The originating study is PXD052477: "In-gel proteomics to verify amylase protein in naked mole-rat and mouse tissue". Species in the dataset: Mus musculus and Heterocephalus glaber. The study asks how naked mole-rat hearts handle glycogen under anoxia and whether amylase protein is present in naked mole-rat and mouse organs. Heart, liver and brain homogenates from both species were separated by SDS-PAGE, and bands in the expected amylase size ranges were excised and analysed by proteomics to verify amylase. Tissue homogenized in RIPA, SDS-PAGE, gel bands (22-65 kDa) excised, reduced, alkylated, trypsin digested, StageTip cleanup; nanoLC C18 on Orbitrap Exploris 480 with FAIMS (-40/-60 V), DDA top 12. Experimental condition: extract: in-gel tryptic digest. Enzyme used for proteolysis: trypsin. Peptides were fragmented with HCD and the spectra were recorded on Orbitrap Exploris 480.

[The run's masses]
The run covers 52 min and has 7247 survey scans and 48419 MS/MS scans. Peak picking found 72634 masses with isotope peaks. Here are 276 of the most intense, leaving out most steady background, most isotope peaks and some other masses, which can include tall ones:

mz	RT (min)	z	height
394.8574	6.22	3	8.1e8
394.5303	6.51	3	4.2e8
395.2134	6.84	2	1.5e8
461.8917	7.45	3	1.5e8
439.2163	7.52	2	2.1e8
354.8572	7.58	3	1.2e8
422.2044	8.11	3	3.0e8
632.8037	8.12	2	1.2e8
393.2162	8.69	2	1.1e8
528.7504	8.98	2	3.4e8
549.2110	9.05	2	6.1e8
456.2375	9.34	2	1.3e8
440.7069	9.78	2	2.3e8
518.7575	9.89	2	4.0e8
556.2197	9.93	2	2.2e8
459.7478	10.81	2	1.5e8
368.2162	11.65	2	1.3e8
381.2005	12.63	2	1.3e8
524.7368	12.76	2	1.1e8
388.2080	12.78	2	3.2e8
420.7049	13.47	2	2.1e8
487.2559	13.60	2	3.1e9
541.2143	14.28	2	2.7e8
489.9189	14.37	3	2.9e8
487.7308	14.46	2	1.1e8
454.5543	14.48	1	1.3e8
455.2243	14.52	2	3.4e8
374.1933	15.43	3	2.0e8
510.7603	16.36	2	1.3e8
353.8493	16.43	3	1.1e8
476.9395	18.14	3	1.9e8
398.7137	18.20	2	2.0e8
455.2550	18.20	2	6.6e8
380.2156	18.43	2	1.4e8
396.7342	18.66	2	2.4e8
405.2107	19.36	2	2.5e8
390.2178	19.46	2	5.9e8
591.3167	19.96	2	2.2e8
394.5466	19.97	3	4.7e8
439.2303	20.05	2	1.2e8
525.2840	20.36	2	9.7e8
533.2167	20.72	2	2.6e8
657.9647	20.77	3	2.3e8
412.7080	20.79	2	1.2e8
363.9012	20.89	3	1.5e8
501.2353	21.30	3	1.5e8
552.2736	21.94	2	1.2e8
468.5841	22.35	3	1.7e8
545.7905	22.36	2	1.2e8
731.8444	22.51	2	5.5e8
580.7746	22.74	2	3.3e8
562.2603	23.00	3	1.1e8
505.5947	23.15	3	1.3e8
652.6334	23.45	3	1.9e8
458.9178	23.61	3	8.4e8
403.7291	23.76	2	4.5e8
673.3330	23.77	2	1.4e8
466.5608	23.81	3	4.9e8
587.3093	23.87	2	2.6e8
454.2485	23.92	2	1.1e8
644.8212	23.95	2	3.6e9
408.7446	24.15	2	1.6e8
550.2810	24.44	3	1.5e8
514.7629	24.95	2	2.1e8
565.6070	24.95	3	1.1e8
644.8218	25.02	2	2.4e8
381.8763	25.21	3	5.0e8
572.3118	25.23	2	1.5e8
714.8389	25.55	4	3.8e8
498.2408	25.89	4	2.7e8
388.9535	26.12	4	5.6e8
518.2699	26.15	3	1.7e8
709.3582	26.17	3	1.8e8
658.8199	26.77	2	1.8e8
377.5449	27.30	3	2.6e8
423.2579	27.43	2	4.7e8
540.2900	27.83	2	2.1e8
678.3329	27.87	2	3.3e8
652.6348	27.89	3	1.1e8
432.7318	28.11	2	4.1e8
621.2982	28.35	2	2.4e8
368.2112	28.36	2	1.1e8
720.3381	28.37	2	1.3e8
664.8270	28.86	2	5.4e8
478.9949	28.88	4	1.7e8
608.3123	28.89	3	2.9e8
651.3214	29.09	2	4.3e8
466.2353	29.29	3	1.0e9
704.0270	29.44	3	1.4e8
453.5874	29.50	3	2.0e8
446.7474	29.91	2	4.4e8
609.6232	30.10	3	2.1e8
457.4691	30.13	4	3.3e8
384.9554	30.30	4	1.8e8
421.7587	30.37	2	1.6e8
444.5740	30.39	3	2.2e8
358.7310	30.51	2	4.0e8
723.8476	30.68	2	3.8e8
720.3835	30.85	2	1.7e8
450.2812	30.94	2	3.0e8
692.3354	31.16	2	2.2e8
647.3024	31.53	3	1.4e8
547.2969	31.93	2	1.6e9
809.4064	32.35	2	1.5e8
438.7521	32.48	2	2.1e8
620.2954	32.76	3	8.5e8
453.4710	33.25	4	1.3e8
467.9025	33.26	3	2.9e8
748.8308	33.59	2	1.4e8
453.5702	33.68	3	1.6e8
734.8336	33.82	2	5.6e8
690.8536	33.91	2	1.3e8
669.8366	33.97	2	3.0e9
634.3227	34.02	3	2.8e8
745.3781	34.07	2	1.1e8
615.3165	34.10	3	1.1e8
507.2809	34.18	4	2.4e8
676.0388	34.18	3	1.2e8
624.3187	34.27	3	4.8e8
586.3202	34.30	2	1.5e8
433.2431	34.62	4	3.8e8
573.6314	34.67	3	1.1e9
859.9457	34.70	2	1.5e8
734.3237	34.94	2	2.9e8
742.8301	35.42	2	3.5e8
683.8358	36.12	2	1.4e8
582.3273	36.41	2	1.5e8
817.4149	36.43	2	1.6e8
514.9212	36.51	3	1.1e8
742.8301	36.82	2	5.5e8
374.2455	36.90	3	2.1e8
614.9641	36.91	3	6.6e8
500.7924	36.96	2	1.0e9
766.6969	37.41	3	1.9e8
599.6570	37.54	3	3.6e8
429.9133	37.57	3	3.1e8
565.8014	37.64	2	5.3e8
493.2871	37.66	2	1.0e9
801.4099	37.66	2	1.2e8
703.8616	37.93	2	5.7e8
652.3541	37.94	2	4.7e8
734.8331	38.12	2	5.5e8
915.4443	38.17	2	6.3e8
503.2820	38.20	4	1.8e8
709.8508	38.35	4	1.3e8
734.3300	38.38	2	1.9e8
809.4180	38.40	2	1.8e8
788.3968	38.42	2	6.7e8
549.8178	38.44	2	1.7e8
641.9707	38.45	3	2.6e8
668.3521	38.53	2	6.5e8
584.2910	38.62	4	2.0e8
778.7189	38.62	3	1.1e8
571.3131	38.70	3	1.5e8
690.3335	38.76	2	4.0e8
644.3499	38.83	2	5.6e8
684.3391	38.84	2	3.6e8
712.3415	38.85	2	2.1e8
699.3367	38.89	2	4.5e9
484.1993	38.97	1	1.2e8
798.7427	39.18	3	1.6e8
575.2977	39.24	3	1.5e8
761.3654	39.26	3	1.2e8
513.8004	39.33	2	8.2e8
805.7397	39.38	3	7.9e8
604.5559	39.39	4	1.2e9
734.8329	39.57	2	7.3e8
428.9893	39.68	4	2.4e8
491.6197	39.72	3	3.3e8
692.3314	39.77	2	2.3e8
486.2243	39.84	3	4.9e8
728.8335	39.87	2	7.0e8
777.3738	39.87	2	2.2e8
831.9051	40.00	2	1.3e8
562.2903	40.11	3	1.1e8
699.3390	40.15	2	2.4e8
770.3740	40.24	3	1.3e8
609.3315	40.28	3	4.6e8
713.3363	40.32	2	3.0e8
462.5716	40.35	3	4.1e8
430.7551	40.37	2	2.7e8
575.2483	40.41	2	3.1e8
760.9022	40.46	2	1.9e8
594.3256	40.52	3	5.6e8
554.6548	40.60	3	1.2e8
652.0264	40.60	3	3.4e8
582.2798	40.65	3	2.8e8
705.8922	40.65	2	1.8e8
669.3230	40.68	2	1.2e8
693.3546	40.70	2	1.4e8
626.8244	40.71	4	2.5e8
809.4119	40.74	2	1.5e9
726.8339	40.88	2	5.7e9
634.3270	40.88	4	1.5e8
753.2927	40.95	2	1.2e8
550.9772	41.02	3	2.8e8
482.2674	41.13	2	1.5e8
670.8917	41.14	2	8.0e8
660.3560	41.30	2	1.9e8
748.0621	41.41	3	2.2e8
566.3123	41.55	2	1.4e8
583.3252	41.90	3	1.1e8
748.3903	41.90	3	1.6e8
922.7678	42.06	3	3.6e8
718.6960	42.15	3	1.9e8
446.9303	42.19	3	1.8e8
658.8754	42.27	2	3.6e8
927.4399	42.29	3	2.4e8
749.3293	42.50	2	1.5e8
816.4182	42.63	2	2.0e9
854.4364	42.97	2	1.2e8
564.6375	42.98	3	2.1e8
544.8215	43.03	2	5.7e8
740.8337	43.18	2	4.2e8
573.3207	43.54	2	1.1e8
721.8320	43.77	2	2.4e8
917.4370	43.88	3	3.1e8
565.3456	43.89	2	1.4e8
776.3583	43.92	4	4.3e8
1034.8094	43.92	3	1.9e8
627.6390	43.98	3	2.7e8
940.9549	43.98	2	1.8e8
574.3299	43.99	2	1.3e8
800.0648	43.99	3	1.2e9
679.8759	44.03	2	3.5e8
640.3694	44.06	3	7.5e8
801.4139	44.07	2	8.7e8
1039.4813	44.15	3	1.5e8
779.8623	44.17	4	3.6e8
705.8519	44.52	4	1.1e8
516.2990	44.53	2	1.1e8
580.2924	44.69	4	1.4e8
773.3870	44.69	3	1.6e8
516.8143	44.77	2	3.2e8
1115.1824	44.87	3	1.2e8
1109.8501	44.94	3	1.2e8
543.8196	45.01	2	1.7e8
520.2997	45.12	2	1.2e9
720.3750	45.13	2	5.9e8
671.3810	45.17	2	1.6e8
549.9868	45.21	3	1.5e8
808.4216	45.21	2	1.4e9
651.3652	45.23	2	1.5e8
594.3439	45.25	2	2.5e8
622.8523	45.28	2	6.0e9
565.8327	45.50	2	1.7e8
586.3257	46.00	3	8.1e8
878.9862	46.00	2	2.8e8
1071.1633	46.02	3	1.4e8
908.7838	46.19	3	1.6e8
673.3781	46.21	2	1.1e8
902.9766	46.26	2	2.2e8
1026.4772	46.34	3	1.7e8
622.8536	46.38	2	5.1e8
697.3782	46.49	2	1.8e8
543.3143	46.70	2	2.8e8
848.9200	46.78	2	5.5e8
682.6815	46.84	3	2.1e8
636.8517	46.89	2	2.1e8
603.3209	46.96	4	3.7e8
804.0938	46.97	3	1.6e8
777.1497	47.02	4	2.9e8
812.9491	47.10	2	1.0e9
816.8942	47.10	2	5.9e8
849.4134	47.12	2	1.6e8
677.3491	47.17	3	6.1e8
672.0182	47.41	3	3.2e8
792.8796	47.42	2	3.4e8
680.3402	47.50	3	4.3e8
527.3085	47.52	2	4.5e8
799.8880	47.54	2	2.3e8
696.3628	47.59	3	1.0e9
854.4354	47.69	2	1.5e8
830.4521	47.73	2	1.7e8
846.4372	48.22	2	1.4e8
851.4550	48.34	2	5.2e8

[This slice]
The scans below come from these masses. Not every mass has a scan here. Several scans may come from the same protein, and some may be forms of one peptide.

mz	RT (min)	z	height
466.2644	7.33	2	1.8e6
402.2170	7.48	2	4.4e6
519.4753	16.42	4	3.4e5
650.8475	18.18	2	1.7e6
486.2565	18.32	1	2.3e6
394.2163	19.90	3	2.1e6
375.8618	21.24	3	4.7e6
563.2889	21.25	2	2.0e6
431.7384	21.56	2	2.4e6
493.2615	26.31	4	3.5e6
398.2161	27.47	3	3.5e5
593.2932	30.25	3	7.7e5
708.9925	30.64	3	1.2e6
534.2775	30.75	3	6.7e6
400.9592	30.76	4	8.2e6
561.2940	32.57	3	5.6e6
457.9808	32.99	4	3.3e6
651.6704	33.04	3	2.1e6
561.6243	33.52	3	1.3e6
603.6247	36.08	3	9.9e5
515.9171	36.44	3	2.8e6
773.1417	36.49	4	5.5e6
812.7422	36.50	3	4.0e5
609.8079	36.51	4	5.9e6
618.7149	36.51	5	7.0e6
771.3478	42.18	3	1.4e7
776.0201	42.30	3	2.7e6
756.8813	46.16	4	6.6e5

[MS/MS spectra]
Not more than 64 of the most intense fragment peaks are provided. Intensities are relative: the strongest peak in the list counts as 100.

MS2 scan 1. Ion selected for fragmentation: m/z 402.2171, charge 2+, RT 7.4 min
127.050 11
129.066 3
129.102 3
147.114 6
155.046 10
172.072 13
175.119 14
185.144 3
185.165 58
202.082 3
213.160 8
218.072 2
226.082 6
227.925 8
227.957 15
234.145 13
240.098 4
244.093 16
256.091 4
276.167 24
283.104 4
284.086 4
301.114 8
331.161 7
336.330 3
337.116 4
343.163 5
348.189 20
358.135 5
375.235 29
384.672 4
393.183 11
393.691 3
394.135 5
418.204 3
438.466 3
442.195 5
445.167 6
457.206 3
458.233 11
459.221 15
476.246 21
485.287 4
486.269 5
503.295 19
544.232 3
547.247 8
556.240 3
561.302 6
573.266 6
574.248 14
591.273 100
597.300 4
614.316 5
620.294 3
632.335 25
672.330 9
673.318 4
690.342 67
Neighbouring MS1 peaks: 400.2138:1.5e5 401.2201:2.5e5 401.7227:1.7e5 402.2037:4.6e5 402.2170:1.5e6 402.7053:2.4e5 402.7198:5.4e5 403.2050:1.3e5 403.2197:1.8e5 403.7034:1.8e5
What each peak is:
* 147.114 = y1
* 234.145 = y2
* 348.189 = y3
* 476.246 = y4
* 591.273 = y5
* 690.342 = y6
* 213.160 = b2
* 129.102 = y1-H2O
* 331.161 = y3-NH3
* 458.233 = y4-H2O
* 459.221 = y4-NH3
* 573.266 = y5-H2O
* 574.248 = y5-NH3
* 672.330 = y6-H2O
* 673.318 = y6-NH3
* 185.165 = a2
* 202.082 = int(NS)
* 244.093 = int(DQ)
* 343.163 = int(VDQ)
* 358.135 = int(DQN)
* 445.167 = int(DQNS)
* 457.206 = int(VDQN)
ID: IVDQNSK
Reliability: 0.99

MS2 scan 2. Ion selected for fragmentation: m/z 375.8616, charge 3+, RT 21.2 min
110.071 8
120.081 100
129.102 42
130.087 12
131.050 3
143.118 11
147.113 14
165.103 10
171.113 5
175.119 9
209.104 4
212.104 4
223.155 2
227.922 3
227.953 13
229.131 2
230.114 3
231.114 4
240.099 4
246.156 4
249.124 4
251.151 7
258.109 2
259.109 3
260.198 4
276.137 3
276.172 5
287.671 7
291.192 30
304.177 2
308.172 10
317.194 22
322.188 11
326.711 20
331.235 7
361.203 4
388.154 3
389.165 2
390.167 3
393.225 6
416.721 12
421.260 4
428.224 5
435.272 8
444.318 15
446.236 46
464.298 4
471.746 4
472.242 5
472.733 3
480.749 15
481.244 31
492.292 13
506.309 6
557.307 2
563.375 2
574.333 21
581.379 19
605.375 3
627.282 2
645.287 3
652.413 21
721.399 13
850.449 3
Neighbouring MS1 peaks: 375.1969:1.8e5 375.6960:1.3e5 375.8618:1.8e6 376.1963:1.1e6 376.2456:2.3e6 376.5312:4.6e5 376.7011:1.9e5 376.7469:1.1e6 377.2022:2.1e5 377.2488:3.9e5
What each peak is:
* 175.119 = y1
* 246.156 = y2
* 317.194 = y3
* 446.236 = y4
* 574.333 = y5
* 287.671 = y5^2+
* 721.399 = y6
* 361.203 = y6^2+
* 850.449 = y7
* 276.137 = b2
* 229.131 = y2-NH3
* 428.224 = y4-H2O
* 557.307 = y5-NH3
* 416.721 = y7-H2O^2+
* 480.749 = y8-H2O^2+
* 481.244 = y8-NH3^2+
* 259.109 = b2-NH3
* 388.154 = b3-NH3
* 230.114 = int(QE-CO)
* 240.099 = int(QE-H2O)
* 258.109 = int(QE)
* 276.172 = int(FK)
* 120.081 = Imm-F
ID: FQEFKEAAR
Reliability: 0.99

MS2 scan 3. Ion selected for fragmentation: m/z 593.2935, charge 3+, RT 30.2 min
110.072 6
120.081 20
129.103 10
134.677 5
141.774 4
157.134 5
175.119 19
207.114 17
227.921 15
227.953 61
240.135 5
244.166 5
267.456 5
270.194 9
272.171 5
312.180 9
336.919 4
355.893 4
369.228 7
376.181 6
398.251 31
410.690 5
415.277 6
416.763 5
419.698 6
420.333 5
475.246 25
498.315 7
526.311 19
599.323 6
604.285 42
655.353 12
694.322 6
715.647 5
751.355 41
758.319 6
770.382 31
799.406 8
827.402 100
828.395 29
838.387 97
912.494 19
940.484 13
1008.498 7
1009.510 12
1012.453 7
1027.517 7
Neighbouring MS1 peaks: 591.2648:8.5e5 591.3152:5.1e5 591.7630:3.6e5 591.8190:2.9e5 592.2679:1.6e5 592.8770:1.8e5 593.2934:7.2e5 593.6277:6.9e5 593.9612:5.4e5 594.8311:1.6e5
What each peak is:
* 175.119 = y1
* 312.180 = y2
* 475.246 = y3
* 604.285 = y4
* 751.355 = y5
* 376.181 = y5^2+
* 838.387 = y6
* 419.698 = y6^2+
* 1008.498 = y8
* 270.194 = b2
* 398.251 = b3
* 526.311 = b4
* 655.353 = b5
* 770.382 = b6
* 827.402 = b7
* 940.484 = b8
* 1027.517 = b9
* 410.690 = y6-H2O^2+
* 1009.510 = b9-H2O
* 498.315 = a4
* 799.406 = a7
* 912.494 = a8
* 110.072 = Imm-H
* 120.081 = Imm-F
ID: RLQQEDGISFEYHR
Reliability: 0.99

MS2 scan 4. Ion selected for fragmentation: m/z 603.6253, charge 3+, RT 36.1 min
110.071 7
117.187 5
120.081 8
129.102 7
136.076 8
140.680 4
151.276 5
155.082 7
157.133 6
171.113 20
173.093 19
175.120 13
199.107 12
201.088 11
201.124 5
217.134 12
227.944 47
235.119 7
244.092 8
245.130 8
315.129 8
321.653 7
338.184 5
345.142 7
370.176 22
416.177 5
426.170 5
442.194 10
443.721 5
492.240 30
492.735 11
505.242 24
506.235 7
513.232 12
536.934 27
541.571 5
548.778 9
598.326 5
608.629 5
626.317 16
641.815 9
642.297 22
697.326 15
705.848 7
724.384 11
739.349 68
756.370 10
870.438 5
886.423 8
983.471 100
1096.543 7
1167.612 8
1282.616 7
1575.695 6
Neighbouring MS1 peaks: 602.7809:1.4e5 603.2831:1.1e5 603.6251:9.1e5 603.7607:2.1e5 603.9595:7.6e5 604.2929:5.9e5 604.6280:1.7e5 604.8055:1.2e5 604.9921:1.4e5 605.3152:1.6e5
What each peak is:
* 175.120 = y1
* 505.242 = y5
* 642.297 = y6
* 321.653 = y6^2+
* 739.349 = y7
* 370.176 = y7^2+
* 886.423 = y8
* 443.721 = y8^2+
* 983.471 = y9
* 492.240 = y9^2+
* 1096.543 = y10
* 548.778 = y10^2+
* 1167.612 = y11
* 1282.616 = y12
* 641.815 = y12^2+
* 705.848 = y13^2+
* 756.370 = y14^2+
* 536.934 = y15^3+
* 201.088 = b2
* 697.326 = y13-NH3^2+
* 173.093 = a2
* 171.113 = int(PT-CO)
* 199.107 = int(PT)
* 217.134 = int(PF-CO)
* 235.119 = int(PH)
* 244.092 = int(QN(+0.98))
* 245.130 = int(PF)
* 315.129 = int(QN(+0.98)A)
* 345.142 = int(TQN(+0.98))
* 416.177 = int(TQN(+0.98)A)
* 442.194 = int(PTQN(+0.98))
* 513.232 = int(PTQN(+0.98)A)
* 626.317 = int(PTQN(+0.98)AL)
* 110.071 = Imm-H
* 120.081 = Imm-F
ID: AEPTQN(+0.98)ALPFPHSAGDR
Reliability: 0.95

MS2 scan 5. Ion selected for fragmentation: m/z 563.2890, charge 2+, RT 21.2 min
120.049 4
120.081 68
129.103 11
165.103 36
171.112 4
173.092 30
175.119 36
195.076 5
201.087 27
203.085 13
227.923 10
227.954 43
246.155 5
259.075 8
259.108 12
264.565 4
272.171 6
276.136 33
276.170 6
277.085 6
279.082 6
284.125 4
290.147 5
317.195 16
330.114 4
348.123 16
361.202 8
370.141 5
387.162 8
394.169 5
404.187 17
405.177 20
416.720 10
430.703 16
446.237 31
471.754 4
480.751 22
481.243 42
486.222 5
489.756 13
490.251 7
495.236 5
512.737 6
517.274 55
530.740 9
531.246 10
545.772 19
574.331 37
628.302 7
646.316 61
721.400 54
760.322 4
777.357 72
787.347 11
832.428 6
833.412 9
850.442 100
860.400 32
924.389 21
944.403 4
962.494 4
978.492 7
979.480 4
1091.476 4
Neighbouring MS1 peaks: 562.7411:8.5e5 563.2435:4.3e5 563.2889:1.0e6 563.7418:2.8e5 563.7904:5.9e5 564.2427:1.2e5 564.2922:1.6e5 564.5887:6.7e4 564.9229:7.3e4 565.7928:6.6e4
The same neutral mass as scan 2, in a different charge state and at about the same time. The peaks in common include that scan's y1, y2, y3, y4, y5, y6, y6^2+ and y7.
What each peak is:
* 175.119 = y1
* 246.155 = y2
* 317.195 = y3
* 446.237 = y4
* 574.331 = y5
* 721.400 = y6
* 361.202 = y6^2+
* 850.442 = y7
* 978.492 = y8
* 489.756 = y8^2+
* 276.136 = b2
* 405.177 = b3
* 832.428 = y7-H2O
* 833.412 = y7-NH3
* 416.720 = y7-H2O^2+
* 480.751 = y8-H2O^2+
* 481.243 = y8-NH3^2+
* 259.108 = b2-NH3
* 387.162 = b3-H2O
* 276.170 = int(FK)
* 120.081 = Imm-F
ID: FQEFKEAAR
Reliability: 0.99
Further peaks fit a co-eluting peptide: AEM(+15.99)MELNDR (2+), giving b2 201.087, y2 290.147, b3 348.123, y3 404.187, y4 517.274, y5 646.316, y6 777.357, y7 924.389

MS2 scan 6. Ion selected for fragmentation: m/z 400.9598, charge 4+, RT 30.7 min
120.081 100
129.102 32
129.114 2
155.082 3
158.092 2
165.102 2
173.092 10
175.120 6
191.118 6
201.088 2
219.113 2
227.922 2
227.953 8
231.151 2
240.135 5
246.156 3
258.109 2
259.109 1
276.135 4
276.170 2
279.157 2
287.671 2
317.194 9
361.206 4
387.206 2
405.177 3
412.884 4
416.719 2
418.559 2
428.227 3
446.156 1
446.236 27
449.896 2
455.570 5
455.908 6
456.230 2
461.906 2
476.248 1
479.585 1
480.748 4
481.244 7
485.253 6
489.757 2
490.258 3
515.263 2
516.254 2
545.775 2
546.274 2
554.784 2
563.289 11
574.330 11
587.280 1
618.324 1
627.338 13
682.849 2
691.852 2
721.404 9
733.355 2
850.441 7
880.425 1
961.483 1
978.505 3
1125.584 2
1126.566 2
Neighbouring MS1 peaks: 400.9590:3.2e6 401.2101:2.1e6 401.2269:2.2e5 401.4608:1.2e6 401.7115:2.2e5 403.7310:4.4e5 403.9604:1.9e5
Against scan 5, the neutral mass is about 475.25 Da heavier. Recurring here: scan 5's y3, y4, y5, y6, y6^2+, y7, y8 and y8^2+. Moved by the same mass: scan 5's b3 to 880.425 (b7 here).
What each peak is:
* 175.120 = y1
* 246.156 = y2
* 317.194 = y3
* 446.236 = y4
* 574.330 = y5
* 287.671 = y5^2+
* 721.404 = y6
* 361.206 = y6^2+
* 850.441 = y7
* 978.505 = y8
* 489.757 = y8^2+
* 1125.584 = y9
* 563.289 = y9^2+
* 627.338 = y10^2+
* 418.559 = y10^3+
* 691.852 = y11^2+
* 485.253 = y12^3+
* 219.113 = b2
* 476.248 = b4
* 880.425 = b7
* 158.092 = y1-NH3
* 428.227 = y4-H2O
* 279.157 = y5-NH3^2+
* 416.719 = y7-H2O^2+
* 961.483 = y8-NH3
* 480.748 = y8-H2O^2+
* 481.244 = y8-NH3^2+
* 554.784 = y9-NH3^2+
* 618.324 = y10-H2O^2+
* 682.849 = y11-H2O^2+
* 733.355 = b6-H2O
* 191.118 = a2
* 173.092 = int(AE-CO)
* 201.088 = int(AE)
* 258.109 = int(QE)
* 276.135 = int(FQ)
* 276.170 = int(KF)
* 405.177 = int(FQE)
* 120.081 = Imm-F
* 129.114 = Imm-R
* 490.258 = y8^2+ iso1
ID: FAEKFQEFKEAAR
Reliability: 0.99

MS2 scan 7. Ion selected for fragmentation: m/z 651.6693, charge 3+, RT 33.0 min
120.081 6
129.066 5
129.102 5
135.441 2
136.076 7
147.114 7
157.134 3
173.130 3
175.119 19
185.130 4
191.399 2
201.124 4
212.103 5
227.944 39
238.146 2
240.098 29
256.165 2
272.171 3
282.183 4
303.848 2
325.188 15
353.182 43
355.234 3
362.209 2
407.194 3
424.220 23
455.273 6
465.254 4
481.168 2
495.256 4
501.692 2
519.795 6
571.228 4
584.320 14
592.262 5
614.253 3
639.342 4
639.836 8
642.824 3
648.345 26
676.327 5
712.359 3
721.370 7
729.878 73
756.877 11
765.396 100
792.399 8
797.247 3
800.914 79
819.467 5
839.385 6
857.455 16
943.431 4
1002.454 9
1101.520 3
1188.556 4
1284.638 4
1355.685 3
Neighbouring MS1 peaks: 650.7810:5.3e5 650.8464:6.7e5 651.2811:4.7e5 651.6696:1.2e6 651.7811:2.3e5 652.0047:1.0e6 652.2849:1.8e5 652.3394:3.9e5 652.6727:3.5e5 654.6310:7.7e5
What each peak is:
* 175.119 = y1
* 355.234 = y5^2+
* 455.273 = y7^2+
* 519.795 = y8^2+
* 584.320 = y9^2+
* 648.345 = y10^2+
* 729.878 = y11^2+
* 765.396 = y12^2+
* 800.914 = y13^2+
* 857.455 = y14^2+
* 240.098 = b2
* 353.182 = b3
* 424.220 = b4
* 495.256 = b5
* 639.342 = y10-H2O^2+
* 639.836 = y10-NH3^2+
* 721.370 = y11-NH3^2+
* 756.877 = y12-NH3^2+
* 792.399 = y13-NH3^2+
* 407.194 = b4-NH3
* 212.103 = a2
* 325.188 = a3
* 157.134 = int(LA-CO)
* 185.130 = int(LA)
* 256.165 = int(LAA)
* 136.076 = Imm-Y
ID: (-17.03)-QQLAAYQEEAERLHKR
Reliability: 0.99

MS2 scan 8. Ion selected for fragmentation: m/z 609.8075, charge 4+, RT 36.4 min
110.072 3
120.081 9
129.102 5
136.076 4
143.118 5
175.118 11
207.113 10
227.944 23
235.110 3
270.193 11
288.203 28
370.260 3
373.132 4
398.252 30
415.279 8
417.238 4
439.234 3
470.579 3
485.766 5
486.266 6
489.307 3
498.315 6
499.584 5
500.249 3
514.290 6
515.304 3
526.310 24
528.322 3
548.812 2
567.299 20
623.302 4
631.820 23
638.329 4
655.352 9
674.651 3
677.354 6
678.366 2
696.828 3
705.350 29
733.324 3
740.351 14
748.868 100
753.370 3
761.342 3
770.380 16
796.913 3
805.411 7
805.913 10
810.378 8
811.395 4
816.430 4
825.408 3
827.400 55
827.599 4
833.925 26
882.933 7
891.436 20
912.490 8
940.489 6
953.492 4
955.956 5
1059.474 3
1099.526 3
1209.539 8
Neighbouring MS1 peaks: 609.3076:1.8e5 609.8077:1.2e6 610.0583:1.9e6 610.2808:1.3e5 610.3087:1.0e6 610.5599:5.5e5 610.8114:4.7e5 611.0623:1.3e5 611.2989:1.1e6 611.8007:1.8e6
Compared with scan 3, this peptide measures about 658.34 Da heavier. The peaks in common include that scan's b2, b3, b4, b5, b6, b7, b8 and y1. Moved by the same mass, divided by the ion's charge: scan 3's y5^2+ to 705.350 (y10^2+ here), y6^2+ to 748.868 (y11^2+ here).
What each peak is:
* 175.118 = y1
* 288.203 = y2
* 514.290 = y4
* 677.354 = y5
* 485.766 = y7^2+
* 567.299 = y8^2+
* 631.820 = y9^2+
* 705.350 = y10^2+
* 470.579 = y10^3+
* 748.868 = y11^2+
* 499.584 = y11^3+
* 805.411 = y12^2+
* 833.925 = y13^2+
* 891.436 = y14^2+
* 955.956 = y15^2+
* 270.193 = b2
* 398.252 = b3
* 526.310 = b4
* 655.352 = b5
* 770.380 = b6
* 827.400 = b7
* 940.489 = b8
* 816.430 = y6-NH3
* 953.492 = y7-NH3
* 623.302 = y9-NH3^2+
* 696.828 = y10-NH3^2+
* 740.351 = y11-NH3^2+
* 825.408 = y13-NH3^2+
* 882.933 = y14-NH3^2+
* 638.329 = b5-NH3
* 810.378 = b7-NH3
* 370.260 = a3
* 498.315 = a4
* 912.490 = a8
* 207.113 = int(SF-CO)
* 235.110 = int(SF)
* 110.072 = Imm-H
* 120.081 = Imm-F
* 136.076 = Imm-Y
* 805.913 = y12^2+ iso1
ID: RLQQEDGISFEYHRYPELR
Reliability: 0.99

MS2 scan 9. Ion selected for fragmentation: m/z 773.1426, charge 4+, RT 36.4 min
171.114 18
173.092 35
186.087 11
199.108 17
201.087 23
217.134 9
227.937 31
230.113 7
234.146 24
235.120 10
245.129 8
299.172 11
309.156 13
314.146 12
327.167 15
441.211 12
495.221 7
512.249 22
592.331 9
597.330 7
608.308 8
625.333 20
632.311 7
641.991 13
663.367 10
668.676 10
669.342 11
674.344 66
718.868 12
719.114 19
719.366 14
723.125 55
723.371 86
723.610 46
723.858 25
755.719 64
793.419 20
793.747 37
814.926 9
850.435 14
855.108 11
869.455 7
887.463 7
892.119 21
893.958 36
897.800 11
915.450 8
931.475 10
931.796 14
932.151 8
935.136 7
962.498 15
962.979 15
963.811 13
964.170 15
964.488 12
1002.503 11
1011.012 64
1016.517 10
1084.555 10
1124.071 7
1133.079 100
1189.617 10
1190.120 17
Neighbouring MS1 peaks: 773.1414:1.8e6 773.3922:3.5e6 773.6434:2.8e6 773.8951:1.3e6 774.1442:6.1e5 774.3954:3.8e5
What each peak is:
* 234.146 = y2
* 592.331 = y6
* 663.367 = y7
* 887.463 = y9
* 814.926 = y16^2+
* 850.435 = y17^2+
* 893.958 = y18^2+
* 962.498 = y19^2+
* 641.991 = y19^3+
* 1011.012 = y20^2+
* 674.344 = y20^3+
* 1084.555 = y21^2+
* 723.371 = y21^3+
* 1133.079 = y22^2+
* 755.719 = y22^3+
* 1189.617 = y23^2+
* 793.419 = y23^3+
* 855.108 = y25^3+
* 897.800 = y26^3+
* 931.475 = y27^3+
* 723.125 = y28^4+
* 201.087 = b2
* 869.455 = y9-H2O
* 1002.503 = y20-NH3^2+
* 1124.071 = y22-H2O^2+
* 173.092 = a2
* 171.114 = int(PT-CO)
* 186.087 = int(NA)
* 199.108 = int(PT)
* 217.134 = int(PF-CO)
* 230.113 = int(TQ)
* 235.120 = int(PH)
* 245.129 = int(PF)
* 299.172 = int(NAL)
* 309.156 = int(PTQ-H2O)
* 314.146 = int(QNA)
* 327.167 = int(PTQ)
* 441.211 = int(PTQN)
* 512.249 = int(PTQNA)
* 625.333 = int(PTQNAL)
* 793.747 = y23^3+ iso1
* 1190.120 = y23^2+ iso1
ID: AEPTQNALPFPHSAGDRTQALSHASSAISK
Reliability: 0.99

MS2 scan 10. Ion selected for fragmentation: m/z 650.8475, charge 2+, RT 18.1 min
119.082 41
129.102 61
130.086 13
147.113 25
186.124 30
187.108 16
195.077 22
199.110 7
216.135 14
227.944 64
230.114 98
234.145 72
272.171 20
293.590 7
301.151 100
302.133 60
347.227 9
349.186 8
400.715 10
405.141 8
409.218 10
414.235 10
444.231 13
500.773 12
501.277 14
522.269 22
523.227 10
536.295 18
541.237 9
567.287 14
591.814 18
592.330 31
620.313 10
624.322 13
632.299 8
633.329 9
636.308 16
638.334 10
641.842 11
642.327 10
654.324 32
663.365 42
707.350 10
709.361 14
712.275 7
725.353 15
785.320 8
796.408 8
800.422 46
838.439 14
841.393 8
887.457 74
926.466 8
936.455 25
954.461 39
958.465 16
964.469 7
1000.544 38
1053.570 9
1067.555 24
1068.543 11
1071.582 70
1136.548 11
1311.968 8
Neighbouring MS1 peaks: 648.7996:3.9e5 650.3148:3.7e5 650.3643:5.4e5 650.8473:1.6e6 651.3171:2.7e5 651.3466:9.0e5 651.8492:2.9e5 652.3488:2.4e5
Relative to scan 9, the neutral mass is about 1788.86 Da lighter. Shared peaks include that scan's y2, y6, y7 and y9.
What each peak is:
* 147.113 = y1
* 234.145 = y2
* 347.227 = y3
* 592.330 = y6
* 663.365 = y7
* 800.422 = y8
* 400.715 = y8^2+
* 887.457 = y9
* 444.231 = y9^2+
* 1000.544 = y10
* 500.773 = y10^2+
* 1071.582 = y11
* 536.295 = y11^2+
* 230.114 = b2
* 301.151 = b3
* 414.235 = b4
* 638.334 = b6
* 709.361 = b7
* 796.408 = b8
* 954.461 = b10
* 1067.555 = b11
* 129.102 = y1-H2O
* 130.086 = y1-NH3
* 216.135 = y2-H2O
* 1053.570 = y11-H2O
* 591.814 = y12-NH3^2+
* 620.313 = b6-H2O
* 936.455 = b10-H2O
* 1136.548 = b12-H2O
* 926.466 = a10
* 641.842 = p-H2O^2+
* 642.327 = p-NH3^2+
* 409.218 = int(ALSH)
* 501.277 = y10^2+ iso1
ID: TQALSHASSAISK
Reliability: 0.99

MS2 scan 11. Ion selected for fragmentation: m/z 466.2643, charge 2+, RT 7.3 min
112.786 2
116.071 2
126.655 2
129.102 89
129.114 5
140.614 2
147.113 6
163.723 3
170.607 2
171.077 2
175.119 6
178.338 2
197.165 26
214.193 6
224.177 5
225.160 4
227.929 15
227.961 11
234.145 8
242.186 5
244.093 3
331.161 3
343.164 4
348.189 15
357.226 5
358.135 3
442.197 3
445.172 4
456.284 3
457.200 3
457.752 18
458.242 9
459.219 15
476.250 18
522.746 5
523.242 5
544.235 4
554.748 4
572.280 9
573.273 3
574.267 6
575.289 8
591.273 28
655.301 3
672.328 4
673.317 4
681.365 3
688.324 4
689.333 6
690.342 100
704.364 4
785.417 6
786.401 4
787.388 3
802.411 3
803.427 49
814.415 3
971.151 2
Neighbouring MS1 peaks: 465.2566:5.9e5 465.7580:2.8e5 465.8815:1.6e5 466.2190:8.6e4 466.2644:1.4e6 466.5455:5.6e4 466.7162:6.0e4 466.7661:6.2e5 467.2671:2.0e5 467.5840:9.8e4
Against scan 1, this peptide measures about 128.09 Da heavier. Shared peaks include scan 1's y1, y2, y3, y4, y5 and y6.
What each peak is:
* 147.113 = y1
* 234.145 = y2
* 348.189 = y3
* 476.250 = y4
* 591.273 = y5
* 690.342 = y6
* 803.427 = y7
* 242.186 = b2
* 456.284 = b4
* 785.417 = b7
* 129.102 = y1-H2O
* 331.161 = y3-NH3
* 458.242 = y4-H2O
* 459.219 = y4-NH3
* 672.328 = y6-H2O
* 673.317 = y6-NH3
* 786.401 = y7-NH3
* 224.177 = b2-H2O
* 225.160 = b2-NH3
* 681.365 = b6-NH3
* 214.193 = a2
* 457.752 = p-NH3^2+
* 244.093 = int(DQ)
* 343.164 = int(VDQ)
* 358.135 = int(DQN)
* 445.172 = int(DQNS)
ID: KIVDQNSK
Reliability: 0.99

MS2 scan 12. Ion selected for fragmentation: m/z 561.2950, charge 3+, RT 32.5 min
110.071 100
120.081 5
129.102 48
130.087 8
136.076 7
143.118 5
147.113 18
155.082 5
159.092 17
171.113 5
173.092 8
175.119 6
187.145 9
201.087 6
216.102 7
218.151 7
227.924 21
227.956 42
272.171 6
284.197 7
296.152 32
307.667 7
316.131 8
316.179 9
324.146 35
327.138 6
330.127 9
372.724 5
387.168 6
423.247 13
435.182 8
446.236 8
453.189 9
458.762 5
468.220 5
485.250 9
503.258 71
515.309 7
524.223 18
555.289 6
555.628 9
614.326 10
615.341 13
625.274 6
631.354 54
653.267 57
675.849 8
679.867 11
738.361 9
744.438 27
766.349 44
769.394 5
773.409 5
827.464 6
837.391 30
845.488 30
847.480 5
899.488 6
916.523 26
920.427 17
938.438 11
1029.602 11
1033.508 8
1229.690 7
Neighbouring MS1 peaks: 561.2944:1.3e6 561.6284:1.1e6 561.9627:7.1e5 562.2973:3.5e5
What each peak is:
* 147.113 = y1
* 218.151 = y2
* 446.236 = y4
* 503.258 = y5
* 631.354 = y6
* 316.179 = y6^2+
* 744.438 = y7
* 372.724 = y7^2+
* 845.488 = y8
* 423.247 = y8^2+
* 916.523 = y9
* 458.762 = y9^2+
* 1029.602 = y10
* 515.309 = y10^2+
* 1229.690 = y12
* 615.341 = y12^2+
* 679.867 = y13^2+
* 324.146 = b2
* 453.189 = b3
* 524.223 = b4
* 653.267 = b5
* 327.138 = b5^2+
* 766.349 = b6
* 837.391 = b7
* 938.438 = b8
* 675.849 = b12^2+
* 129.102 = y1-H2O
* 130.087 = y1-NH3
* 614.326 = y6-NH3
* 307.667 = y6-NH3^2+
* 827.464 = y8-H2O
* 899.488 = y9-NH3
* 435.182 = b3-H2O
* 920.427 = b8-H2O
* 1033.508 = b9-H2O
* 296.152 = a2
* 625.274 = a5
* 738.361 = a6
* 555.289 = p-H2O^3+
* 555.628 = p-NH3^3+
* 155.082 = int(AT-H2O)
* 173.092 = int(AT)
* 201.087 = int(EA)
* 316.131 = int(WE)
* 387.168 = int(WEA)
* 110.071 = Imm-H
* 159.092 = Imm-W
ID: HWEAELATLKGNNAK
Reliability: 0.99

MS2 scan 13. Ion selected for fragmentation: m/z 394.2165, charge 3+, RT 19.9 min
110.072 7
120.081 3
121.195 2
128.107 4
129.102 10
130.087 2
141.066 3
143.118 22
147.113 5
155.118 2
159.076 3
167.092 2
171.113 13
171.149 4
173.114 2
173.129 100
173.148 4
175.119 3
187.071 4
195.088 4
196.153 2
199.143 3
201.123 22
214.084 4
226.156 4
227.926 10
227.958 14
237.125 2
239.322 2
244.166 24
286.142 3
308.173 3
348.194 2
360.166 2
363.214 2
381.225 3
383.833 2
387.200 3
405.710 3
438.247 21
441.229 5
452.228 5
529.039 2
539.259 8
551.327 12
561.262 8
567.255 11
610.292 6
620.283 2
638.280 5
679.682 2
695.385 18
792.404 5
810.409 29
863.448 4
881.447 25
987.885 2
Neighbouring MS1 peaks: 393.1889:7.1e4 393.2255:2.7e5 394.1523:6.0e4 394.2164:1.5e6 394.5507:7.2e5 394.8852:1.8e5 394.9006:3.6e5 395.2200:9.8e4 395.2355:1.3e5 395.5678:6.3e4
What each peak is:
* 147.113 = y1
* 244.166 = y2
* 381.225 = y3
* 438.247 = y4
* 551.327 = y5
* 695.385 = y7
* 348.194 = y7^2+
* 810.409 = y8
* 405.710 = y8^2+
* 881.447 = y9
* 441.229 = y9^2+
* 201.123 = b2
* 129.102 = y1-H2O
* 130.087 = y1-NH3
* 226.156 = y2-H2O
* 363.214 = y3-H2O
* 792.404 = y8-H2O
* 863.448 = y9-H2O
* 173.129 = a2
* 143.118 = int(VA-CO)
* 159.076 = int(AD-CO)
* 167.092 = int(GH-CO)
* 171.113 = int(VA)
* 171.149 = int(VV-CO)
* 187.071 = int(AD)
* 195.088 = int(GH)
* 199.143 = int(VV)
* 286.142 = int(VAD)
* 308.173 = int(LGH)
* 110.072 = Imm-H
ID: TVVADGSLGHPK
Reliability: 0.99

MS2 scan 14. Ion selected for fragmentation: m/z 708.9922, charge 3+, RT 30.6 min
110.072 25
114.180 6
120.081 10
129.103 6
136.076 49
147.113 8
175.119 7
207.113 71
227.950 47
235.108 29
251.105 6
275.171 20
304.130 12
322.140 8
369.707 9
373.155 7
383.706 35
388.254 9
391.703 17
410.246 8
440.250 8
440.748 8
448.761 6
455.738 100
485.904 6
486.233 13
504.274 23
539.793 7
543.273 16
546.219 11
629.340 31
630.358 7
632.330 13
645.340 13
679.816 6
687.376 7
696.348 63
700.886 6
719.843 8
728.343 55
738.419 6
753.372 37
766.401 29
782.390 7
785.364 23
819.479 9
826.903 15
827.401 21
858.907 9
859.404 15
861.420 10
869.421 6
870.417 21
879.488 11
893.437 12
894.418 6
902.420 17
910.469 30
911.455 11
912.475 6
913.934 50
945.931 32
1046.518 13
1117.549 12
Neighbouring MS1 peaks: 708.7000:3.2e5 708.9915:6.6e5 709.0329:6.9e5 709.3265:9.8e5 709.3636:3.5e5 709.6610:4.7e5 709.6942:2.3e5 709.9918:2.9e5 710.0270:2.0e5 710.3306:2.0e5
What each peak is:
* 175.119 = y1
* 543.273 = y4
* 910.469 = y7
* 455.738 = y7^2+
* 679.816 = y11^2+
* 728.343 = y12^2+
* 785.364 = y13^2+
* 858.907 = y14^2+
* 902.420 = y15^2+
* 945.931 = y16^2+
* 235.108 = b2
* 322.140 = b3
* 893.437 = y7-NH3
* 696.348 = y12-CH4SO^2+
* 753.372 = y13-CH4SO^2+
* 826.903 = y14-CH4SO^2+
* 870.417 = y15-CH4SO^2+
* 913.934 = y16-CH4SO^2+
* 304.130 = b3-H2O
* 207.113 = a2
* 251.105 = int(YS)
* 120.081 = Imm-F
* 136.076 = Imm-Y
* 827.401 = y14-CH4SO^2+ iso1
* 859.404 = y14^2+ iso1
ID: AYSSFNPVM(+15.99)SDPNRPPC(+71.04)R
Reliability: 0.70

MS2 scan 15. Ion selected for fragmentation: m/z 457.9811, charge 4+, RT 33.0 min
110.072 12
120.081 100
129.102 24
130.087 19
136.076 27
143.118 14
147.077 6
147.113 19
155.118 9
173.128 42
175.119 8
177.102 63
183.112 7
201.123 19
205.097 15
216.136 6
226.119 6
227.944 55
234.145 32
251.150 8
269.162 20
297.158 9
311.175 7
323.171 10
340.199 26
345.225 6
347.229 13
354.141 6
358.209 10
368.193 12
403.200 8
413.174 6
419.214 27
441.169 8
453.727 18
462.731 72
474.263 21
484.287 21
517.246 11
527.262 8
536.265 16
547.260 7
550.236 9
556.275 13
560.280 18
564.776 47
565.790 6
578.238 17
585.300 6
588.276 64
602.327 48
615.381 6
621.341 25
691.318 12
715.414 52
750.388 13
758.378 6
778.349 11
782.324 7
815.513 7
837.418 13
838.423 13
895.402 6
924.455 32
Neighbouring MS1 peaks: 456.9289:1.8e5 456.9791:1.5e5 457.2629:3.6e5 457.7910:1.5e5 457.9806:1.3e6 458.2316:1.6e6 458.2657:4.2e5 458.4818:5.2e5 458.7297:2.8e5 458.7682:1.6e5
What each peak is:
* 147.113 = y1
* 234.145 = y2
* 347.229 = y3
* 484.287 = y4
* 621.341 = y5
* 311.175 = y5^2+
* 750.388 = y6
* 837.418 = y7
* 419.214 = y7^2+
* 924.455 = y8
* 462.731 = y8^2+
* 536.265 = y9^2+
* 564.776 = y10^2+
* 368.193 = b4
* 588.276 = b6
* 758.378 = b8
* 129.102 = y1-H2O
* 130.087 = y1-NH3
* 216.136 = y2-H2O
* 527.262 = y9-H2O^2+
* 340.199 = a4
* 560.280 = a6
* 453.727 = p-NH3^4+
* 155.118 = int(T(-18.01)V-CO)
* 173.128 = int(LS-CO)
* 177.102 = int(GF-CO)
* 183.112 = int(T(-18.01)V)
* 201.123 = int(LS)
* 205.097 = int(GF)
* 251.150 = int(HL)
* 297.158 = int(NT(-18.01)V)
* 354.141 = int(SEH)
* 403.200 = int(T(-18.01)VYG)
* 441.169 = int(SSEH)
* 110.072 = Imm-H
* 120.081 = Imm-F
* 136.076 = Imm-Y
* 838.423 = y7 iso1
ID: ANT(-18.01)VYGLGFSSEHHLSK
Reliability: 0.80

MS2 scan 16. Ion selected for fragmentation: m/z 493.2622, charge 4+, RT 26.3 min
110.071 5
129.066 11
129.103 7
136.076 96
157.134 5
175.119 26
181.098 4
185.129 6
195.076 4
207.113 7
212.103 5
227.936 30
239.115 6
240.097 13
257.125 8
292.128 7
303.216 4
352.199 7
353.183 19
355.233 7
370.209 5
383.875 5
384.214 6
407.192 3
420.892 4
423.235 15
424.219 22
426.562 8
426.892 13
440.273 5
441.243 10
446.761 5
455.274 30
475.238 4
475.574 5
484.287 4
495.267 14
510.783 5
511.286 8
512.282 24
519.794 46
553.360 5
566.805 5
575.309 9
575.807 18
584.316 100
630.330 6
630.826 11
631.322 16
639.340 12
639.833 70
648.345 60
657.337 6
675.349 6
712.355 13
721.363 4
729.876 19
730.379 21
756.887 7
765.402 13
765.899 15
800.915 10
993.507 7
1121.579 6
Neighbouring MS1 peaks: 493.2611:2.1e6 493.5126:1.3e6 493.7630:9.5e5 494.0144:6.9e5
Against scan 7, the neutral mass is about 17.03 Da heavier. Recurring here: scan 7's y5^2+, y7^2+, y8^2+, y9^2+, y10^2+, y11^2+, y12^2+ and y13^2+. Moved by the same mass: scan 7's b2 to 257.125, b3 to 370.209, b4 to 441.243, b5 to 512.282.
What each peak is:
* 175.119 = y1
* 303.216 = y2
* 440.273 = y3
* 553.360 = y4
* 355.233 = y5^2+
* 455.274 = y7^2+
* 519.794 = y8^2+
* 584.316 = y9^2+
* 648.345 = y10^2+
* 729.876 = y11^2+
* 765.402 = y12^2+
* 800.915 = y13^2+
* 257.125 = b2
* 370.209 = b3
* 441.243 = b4
* 512.282 = b5
* 675.349 = b6
* 446.761 = y7-NH3^2+
* 510.783 = y8-H2O^2+
* 511.286 = y8-NH3^2+
* 575.309 = y9-H2O^2+
* 575.807 = y9-NH3^2+
* 639.340 = y10-H2O^2+
* 639.833 = y10-NH3^2+
* 721.363 = y11-NH3^2+
* 239.115 = b2-H2O
* 240.097 = b2-NH3
* 352.199 = b3-H2O
* 353.183 = b3-NH3
* 423.235 = b4-H2O
* 424.219 = b4-NH3
* 657.337 = b6-H2O
* 484.287 = a5
* 157.134 = int(LA-CO)
* 185.129 = int(LA)
* 292.128 = int(YQ)
* 110.071 = Imm-H
* 136.076 = Imm-Y
* 730.379 = y11^2+ iso1
* 765.899 = y12^2+ iso1
ID: QQLAAYQEEAERLHKR
Reliability: 0.99

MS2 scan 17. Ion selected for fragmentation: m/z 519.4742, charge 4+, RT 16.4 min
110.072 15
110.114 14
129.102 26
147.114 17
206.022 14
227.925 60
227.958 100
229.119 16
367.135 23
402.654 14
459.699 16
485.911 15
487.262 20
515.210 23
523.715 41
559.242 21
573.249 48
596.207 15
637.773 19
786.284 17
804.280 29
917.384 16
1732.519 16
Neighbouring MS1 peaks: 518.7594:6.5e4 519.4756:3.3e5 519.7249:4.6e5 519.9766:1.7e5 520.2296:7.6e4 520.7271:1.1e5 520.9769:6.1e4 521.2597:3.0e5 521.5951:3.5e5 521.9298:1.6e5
What each peak is: -
ID: not identified

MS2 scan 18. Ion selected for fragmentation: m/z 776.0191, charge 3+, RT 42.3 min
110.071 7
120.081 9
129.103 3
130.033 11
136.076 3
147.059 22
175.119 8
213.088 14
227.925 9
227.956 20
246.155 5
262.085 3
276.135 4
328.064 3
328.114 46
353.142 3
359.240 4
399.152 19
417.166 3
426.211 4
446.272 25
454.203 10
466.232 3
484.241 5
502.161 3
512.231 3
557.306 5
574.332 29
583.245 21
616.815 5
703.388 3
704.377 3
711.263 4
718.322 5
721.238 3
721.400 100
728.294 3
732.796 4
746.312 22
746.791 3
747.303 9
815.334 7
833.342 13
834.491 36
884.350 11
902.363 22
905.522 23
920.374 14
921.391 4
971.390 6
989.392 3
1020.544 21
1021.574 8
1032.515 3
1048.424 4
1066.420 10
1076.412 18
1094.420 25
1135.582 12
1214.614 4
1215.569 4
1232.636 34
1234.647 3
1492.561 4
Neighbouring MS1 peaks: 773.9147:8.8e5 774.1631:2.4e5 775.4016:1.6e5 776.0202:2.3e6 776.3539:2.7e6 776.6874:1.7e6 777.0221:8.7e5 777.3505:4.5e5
What each peak is:
* 175.119 = y1
* 246.155 = y2
* 359.240 = y3
* 446.272 = y4
* 574.332 = y5
* 721.400 = y6
* 834.491 = y7
* 905.522 = y8
* 1020.544 = y9
* 1135.582 = y10
* 1232.636 = y11
* 616.815 = y11^2+
* 454.203 = b5
* 583.245 = b6
* 746.312 = b7
* 833.342 = b8
* 920.374 = b9
* 1094.420 = b10
* 711.263 = b13^2+
* 1492.561 = b14
* 746.791 = b14^2+
* 557.306 = y5-NH3
* 703.388 = y6-H2O
* 704.377 = y6-NH3
* 1214.614 = y11-H2O
* 728.294 = b7-H2O
* 815.334 = b8-H2O
* 902.363 = b9-H2O
* 1076.412 = b10-H2O
* 426.211 = a5
* 1066.420 = a10
* 213.088 = int(PD)
* 262.085 = int(SC(+71.04))
* 276.135 = int(FQ)
* 328.114 = int(PDD)
* 399.152 = int(PDDA)
* 502.161 = int(C(+71.04)PDD)
* 512.231 = int(PDDAI)
* 110.071 = Imm-H
* 120.081 = Imm-F
* 136.076 = Imm-Y
ID: SGTAHEYSSC(+71.04)PDDAIFQSLAR
Reliability: 0.90

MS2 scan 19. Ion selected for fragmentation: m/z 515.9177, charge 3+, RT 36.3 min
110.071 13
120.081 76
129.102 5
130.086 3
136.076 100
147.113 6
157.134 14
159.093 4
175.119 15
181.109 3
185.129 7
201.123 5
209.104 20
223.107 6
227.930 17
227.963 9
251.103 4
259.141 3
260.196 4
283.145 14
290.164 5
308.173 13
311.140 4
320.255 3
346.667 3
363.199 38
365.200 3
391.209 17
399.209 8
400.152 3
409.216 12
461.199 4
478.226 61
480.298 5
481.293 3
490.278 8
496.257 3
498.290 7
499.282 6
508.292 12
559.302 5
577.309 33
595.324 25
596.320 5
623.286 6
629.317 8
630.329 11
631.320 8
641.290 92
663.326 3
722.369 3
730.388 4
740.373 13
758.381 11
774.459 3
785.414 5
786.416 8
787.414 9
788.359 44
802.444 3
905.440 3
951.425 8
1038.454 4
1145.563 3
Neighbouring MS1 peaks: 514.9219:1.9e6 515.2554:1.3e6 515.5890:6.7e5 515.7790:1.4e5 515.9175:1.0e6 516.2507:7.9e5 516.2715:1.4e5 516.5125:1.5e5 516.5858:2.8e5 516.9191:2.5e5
What each peak is:
* 175.119 = y1
* 363.199 = y3
* 478.226 = y4
* 641.290 = y5
* 788.359 = y6
* 951.425 = y7
* 1038.454 = y8
* 209.104 = b2
* 308.173 = b3
* 409.216 = b4
* 508.292 = b5
* 595.324 = b6
* 758.381 = b7
* 259.141 = y2-NH3
* 461.199 = y4-NH3
* 623.286 = y5-H2O
* 290.164 = b3-H2O
* 391.209 = b4-H2O
* 490.278 = b5-H2O
* 577.309 = b6-H2O
* 740.373 = b7-H2O
* 181.109 = a2
* 730.388 = a7
* 201.123 = int(VT)
* 223.107 = int(SY-CO)
* 251.103 = int(SY)
* 283.145 = int(YF-CO)
* 311.140 = int(YF)
* 110.071 = Imm-H
* 120.081 = Imm-F
* 136.076 = Imm-Y
ID: HAVTVSYFYDSTR
Reliability: 0.99

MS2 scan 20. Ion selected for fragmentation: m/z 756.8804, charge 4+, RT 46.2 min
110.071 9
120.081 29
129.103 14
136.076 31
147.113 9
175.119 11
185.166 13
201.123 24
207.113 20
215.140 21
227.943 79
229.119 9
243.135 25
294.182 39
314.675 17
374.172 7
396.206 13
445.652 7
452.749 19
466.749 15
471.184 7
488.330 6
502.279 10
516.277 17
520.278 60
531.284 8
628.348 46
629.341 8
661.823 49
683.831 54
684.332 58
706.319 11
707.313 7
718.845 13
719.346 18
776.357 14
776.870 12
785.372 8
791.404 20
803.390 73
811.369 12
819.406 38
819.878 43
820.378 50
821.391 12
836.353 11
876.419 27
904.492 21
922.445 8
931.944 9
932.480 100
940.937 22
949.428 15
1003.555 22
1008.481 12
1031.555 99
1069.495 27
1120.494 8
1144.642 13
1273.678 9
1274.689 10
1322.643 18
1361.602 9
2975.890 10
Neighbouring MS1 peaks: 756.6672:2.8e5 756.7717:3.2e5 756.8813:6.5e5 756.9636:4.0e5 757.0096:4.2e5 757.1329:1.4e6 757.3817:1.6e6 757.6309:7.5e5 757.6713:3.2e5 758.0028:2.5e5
What each peak is:
* 147.113 = y1
* 294.182 = y2
* 520.278 = y4
* 803.390 = y7
* 1069.495 = y9
* 1322.643 = y12
* 661.823 = y12^2+
* 718.845 = y13^2+
* 776.357 = y14^2+
* 819.878 = y15^2+
* 876.419 = y16^2+
* 940.937 = y17^2+
* 706.319 = b6
* 819.406 = b7
* 932.480 = b8
* 466.749 = b8^2+
* 1031.555 = b9
* 516.277 = b9^2+
* 1144.642 = b10
* 1273.678 = b11
* 129.103 = y1-H2O
* 785.372 = y7-H2O
* 811.369 = y15-NH3^2+
* 931.944 = y17-H2O^2+
* 628.348 = b11-H2O^2+
* 207.113 = a2
* 791.404 = a7
* 904.492 = a8
* 1003.555 = a9
* 201.123 = int(LS)
* 215.140 = int(EL-CO)
* 243.135 = int(EL)
* 374.172 = int(PEF)
* 110.071 = Imm-H
* 120.081 = Imm-F
* 719.346 = y13^2+ iso1
* 820.378 = y15^2+ iso1
* 1274.689 = b11 iso1
ID: SFEGRELLVIELSDNPGVHEPGEPEFK
Reliability: 0.99

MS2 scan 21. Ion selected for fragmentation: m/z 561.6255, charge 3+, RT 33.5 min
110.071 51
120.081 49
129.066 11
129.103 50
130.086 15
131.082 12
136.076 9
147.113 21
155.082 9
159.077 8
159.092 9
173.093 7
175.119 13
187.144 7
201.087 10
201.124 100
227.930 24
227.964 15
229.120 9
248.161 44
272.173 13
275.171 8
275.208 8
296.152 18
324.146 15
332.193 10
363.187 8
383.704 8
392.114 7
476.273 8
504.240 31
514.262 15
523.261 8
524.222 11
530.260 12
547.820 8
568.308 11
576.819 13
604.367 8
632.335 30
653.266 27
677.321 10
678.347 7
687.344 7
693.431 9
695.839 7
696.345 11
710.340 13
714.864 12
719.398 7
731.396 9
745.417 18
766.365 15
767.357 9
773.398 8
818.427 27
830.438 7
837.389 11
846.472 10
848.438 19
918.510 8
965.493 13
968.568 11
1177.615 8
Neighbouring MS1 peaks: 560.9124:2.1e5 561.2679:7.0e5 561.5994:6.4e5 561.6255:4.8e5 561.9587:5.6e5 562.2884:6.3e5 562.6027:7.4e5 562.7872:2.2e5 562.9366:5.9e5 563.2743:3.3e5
Against scan 12, this peptide measures about 0.99 Da heavier. Shared peaks include scan 12's b2, b4, b5, b7 and y1. Moved by the same mass: scan 12's y5 to 504.240, y6 to 632.335, y7 to 745.417, y8 to 846.472.
What each peak is:
* 147.113 = y1
* 332.193 = y3
* 504.240 = y5
* 632.335 = y6
* 745.417 = y7
* 846.472 = y8
* 773.398 = y14^2+
* 324.146 = b2
* 524.222 = b4
* 653.266 = b5
* 837.389 = b7
* 129.103 = y1-H2O
* 130.086 = y1-NH3
* 201.124 = y2-NH3
* 296.152 = a2
* 110.071 = Imm-H
* 159.092 = Imm-W
ID: HWEAELATLKGN(+0.98)NAK
Reliability: 0.85

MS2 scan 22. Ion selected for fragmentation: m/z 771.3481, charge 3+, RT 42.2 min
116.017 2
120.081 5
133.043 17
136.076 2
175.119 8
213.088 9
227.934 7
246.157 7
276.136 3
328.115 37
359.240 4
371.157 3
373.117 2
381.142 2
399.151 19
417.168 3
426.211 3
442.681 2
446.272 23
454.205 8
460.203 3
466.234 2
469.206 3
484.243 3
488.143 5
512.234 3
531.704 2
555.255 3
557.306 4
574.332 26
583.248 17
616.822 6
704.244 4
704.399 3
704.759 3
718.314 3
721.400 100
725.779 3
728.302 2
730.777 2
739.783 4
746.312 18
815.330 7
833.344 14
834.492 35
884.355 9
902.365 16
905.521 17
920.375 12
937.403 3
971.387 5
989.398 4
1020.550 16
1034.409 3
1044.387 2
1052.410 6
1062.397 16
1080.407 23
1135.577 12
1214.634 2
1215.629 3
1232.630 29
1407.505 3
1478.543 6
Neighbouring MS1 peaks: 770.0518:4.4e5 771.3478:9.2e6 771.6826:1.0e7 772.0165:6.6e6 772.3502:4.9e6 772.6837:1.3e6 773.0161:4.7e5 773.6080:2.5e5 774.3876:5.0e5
Compared with scan 18, this peptide measures about 14.01 Da lighter. Shared peaks include that scan's y5, y6, y7, y8, y9, y10, y11 and y11^2+. Moved by the same mass, divided by the ion's charge: that scan's b10 to 1080.407, b14 to 1478.543, b14^2+ to 739.783.
What each peak is:
* 175.119 = y1
* 246.157 = y2
* 359.240 = y3
* 446.272 = y4
* 574.332 = y5
* 721.400 = y6
* 834.492 = y7
* 905.521 = y8
* 1020.550 = y9
* 1135.577 = y10
* 1232.630 = y11
* 616.822 = y11^2+
* 454.205 = b5
* 583.248 = b6
* 746.312 = b7
* 833.344 = b8
* 920.375 = b9
* 1080.407 = b10
* 1407.505 = b13
* 1478.543 = b14
* 739.783 = b14^2+
* 557.306 = y5-NH3
* 728.302 = b7-H2O
* 815.330 = b8-H2O
* 902.365 = b9-H2O
* 1062.397 = b10-H2O
* 531.704 = b10-H2O^2+
* 730.777 = b14-H2O^2+
* 426.211 = a5
* 555.255 = a6
* 718.314 = a7
* 1052.410 = a10
* 213.088 = int(PD)
* 276.136 = int(FQ)
* 328.115 = int(PDD)
* 373.117 = int(C(+57.02)PD)
* 399.151 = int(PDDA)
* 488.143 = int(C(+57.02)PDD)
* 512.234 = int(PDDAI)
* 120.081 = Imm-F
* 133.043 = Imm-C(cam)
* 136.076 = Imm-Y
ID: SGTAHEYSSC(+57.02)PDDAIFQSLAR
Reliability: 0.99

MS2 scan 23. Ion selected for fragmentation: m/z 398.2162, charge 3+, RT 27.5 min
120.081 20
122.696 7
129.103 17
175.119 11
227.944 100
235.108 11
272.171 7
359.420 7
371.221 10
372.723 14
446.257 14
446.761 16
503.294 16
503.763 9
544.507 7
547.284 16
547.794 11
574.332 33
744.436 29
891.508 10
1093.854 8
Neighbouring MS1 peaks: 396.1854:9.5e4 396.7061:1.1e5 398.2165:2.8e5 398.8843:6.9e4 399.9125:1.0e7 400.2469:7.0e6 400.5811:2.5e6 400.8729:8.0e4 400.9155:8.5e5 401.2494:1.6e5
What each peak is:
* 175.119 = y1
* 503.294 = y4
* 574.332 = y5
* 744.436 = y7
* 372.723 = y7^2+
* 891.508 = y8
* 446.257 = y8^2+
* 547.284 = y10^2+
* 120.081 = Imm-F
ID: VSDFGLAKAER
Reliability: 0.99

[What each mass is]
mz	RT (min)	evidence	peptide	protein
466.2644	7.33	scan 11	KIVDQNSK	Cpe
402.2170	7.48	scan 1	IVDQNSK	Cpe
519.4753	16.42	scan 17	unlabelled	-
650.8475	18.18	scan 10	TQALSHASSAISK	Homer1
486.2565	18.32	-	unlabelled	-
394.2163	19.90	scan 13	TVVADGSLGHPK	Pakap
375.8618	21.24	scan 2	FQEFKEAAR	Homer1
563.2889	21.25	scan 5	FQEFKEAAR	Homer1
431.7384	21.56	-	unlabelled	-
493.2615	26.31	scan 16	QQLAAYQEEAERLHKR	Homer1
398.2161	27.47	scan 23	VSDFGLAKAER	Matk
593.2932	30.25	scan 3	RLQQEDGISFEYHR	Cpe
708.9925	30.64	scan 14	AYSSFNPVM(+15.99)SDPNRPPC(+71.04)R (uncertain)	Cpe, if the peptide is right
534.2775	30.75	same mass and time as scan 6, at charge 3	FAEKFQEFKEAAR	Homer1
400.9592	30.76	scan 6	FAEKFQEFKEAAR	Homer1
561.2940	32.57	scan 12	HWEAELATLKGNNAK	Homer1
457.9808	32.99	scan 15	ANT(-18.01)VYGLGFSSEHHLSK (uncertain)	Homer1, if the peptide is right
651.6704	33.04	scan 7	(-17.03)-QQLAAYQEEAERLHKR	Homer1
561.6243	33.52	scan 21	HWEAELATLKGN(+0.98)NAK	Homer1
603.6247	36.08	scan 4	AEPTQN(+0.98)ALPFPHSAGDR	Homer1
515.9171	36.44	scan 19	HAVTVSYFYDSTR	Homer1
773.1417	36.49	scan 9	AEPTQNALPFPHSAGDRTQALSHASSAISK	Homer1
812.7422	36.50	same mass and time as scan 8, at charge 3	RLQQEDGISFEYHRYPELR	Cpe
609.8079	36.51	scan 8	RLQQEDGISFEYHRYPELR	Cpe
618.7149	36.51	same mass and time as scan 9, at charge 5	AEPTQNALPFPHSAGDRTQALSHASSAISK	Homer1
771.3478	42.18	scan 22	SGTAHEYSSC(+57.02)PDDAIFQSLAR	Cpe
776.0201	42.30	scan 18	SGTAHEYSSC(+71.04)PDDAIFQSLAR	Cpe
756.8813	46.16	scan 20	SFEGRELLVIELSDNPGVHEPGEPEFK	Cpe

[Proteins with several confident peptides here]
- Scans 1, 3, 8, 11, 18, 20 and 22: 6 peptides of Carboxypeptidase E (Cpe, Q00493, Mus musculus). These scans cover residues 42-60, 82-108, 217-224 and 263-283 of its 476 residues. Scan 14 may belong here too.
- Scans 2, 4, 5, 6, 7, 9, 10, 12, 16, 19 and 21: 8 peptides of Homer protein homolog 1 (Homer1, Q9Z2Y3, Mus musculus). These scans cover residues 30-42, 99-111, 164-208 and 225-240 of its 366 residues. Scan 15 may belong here too.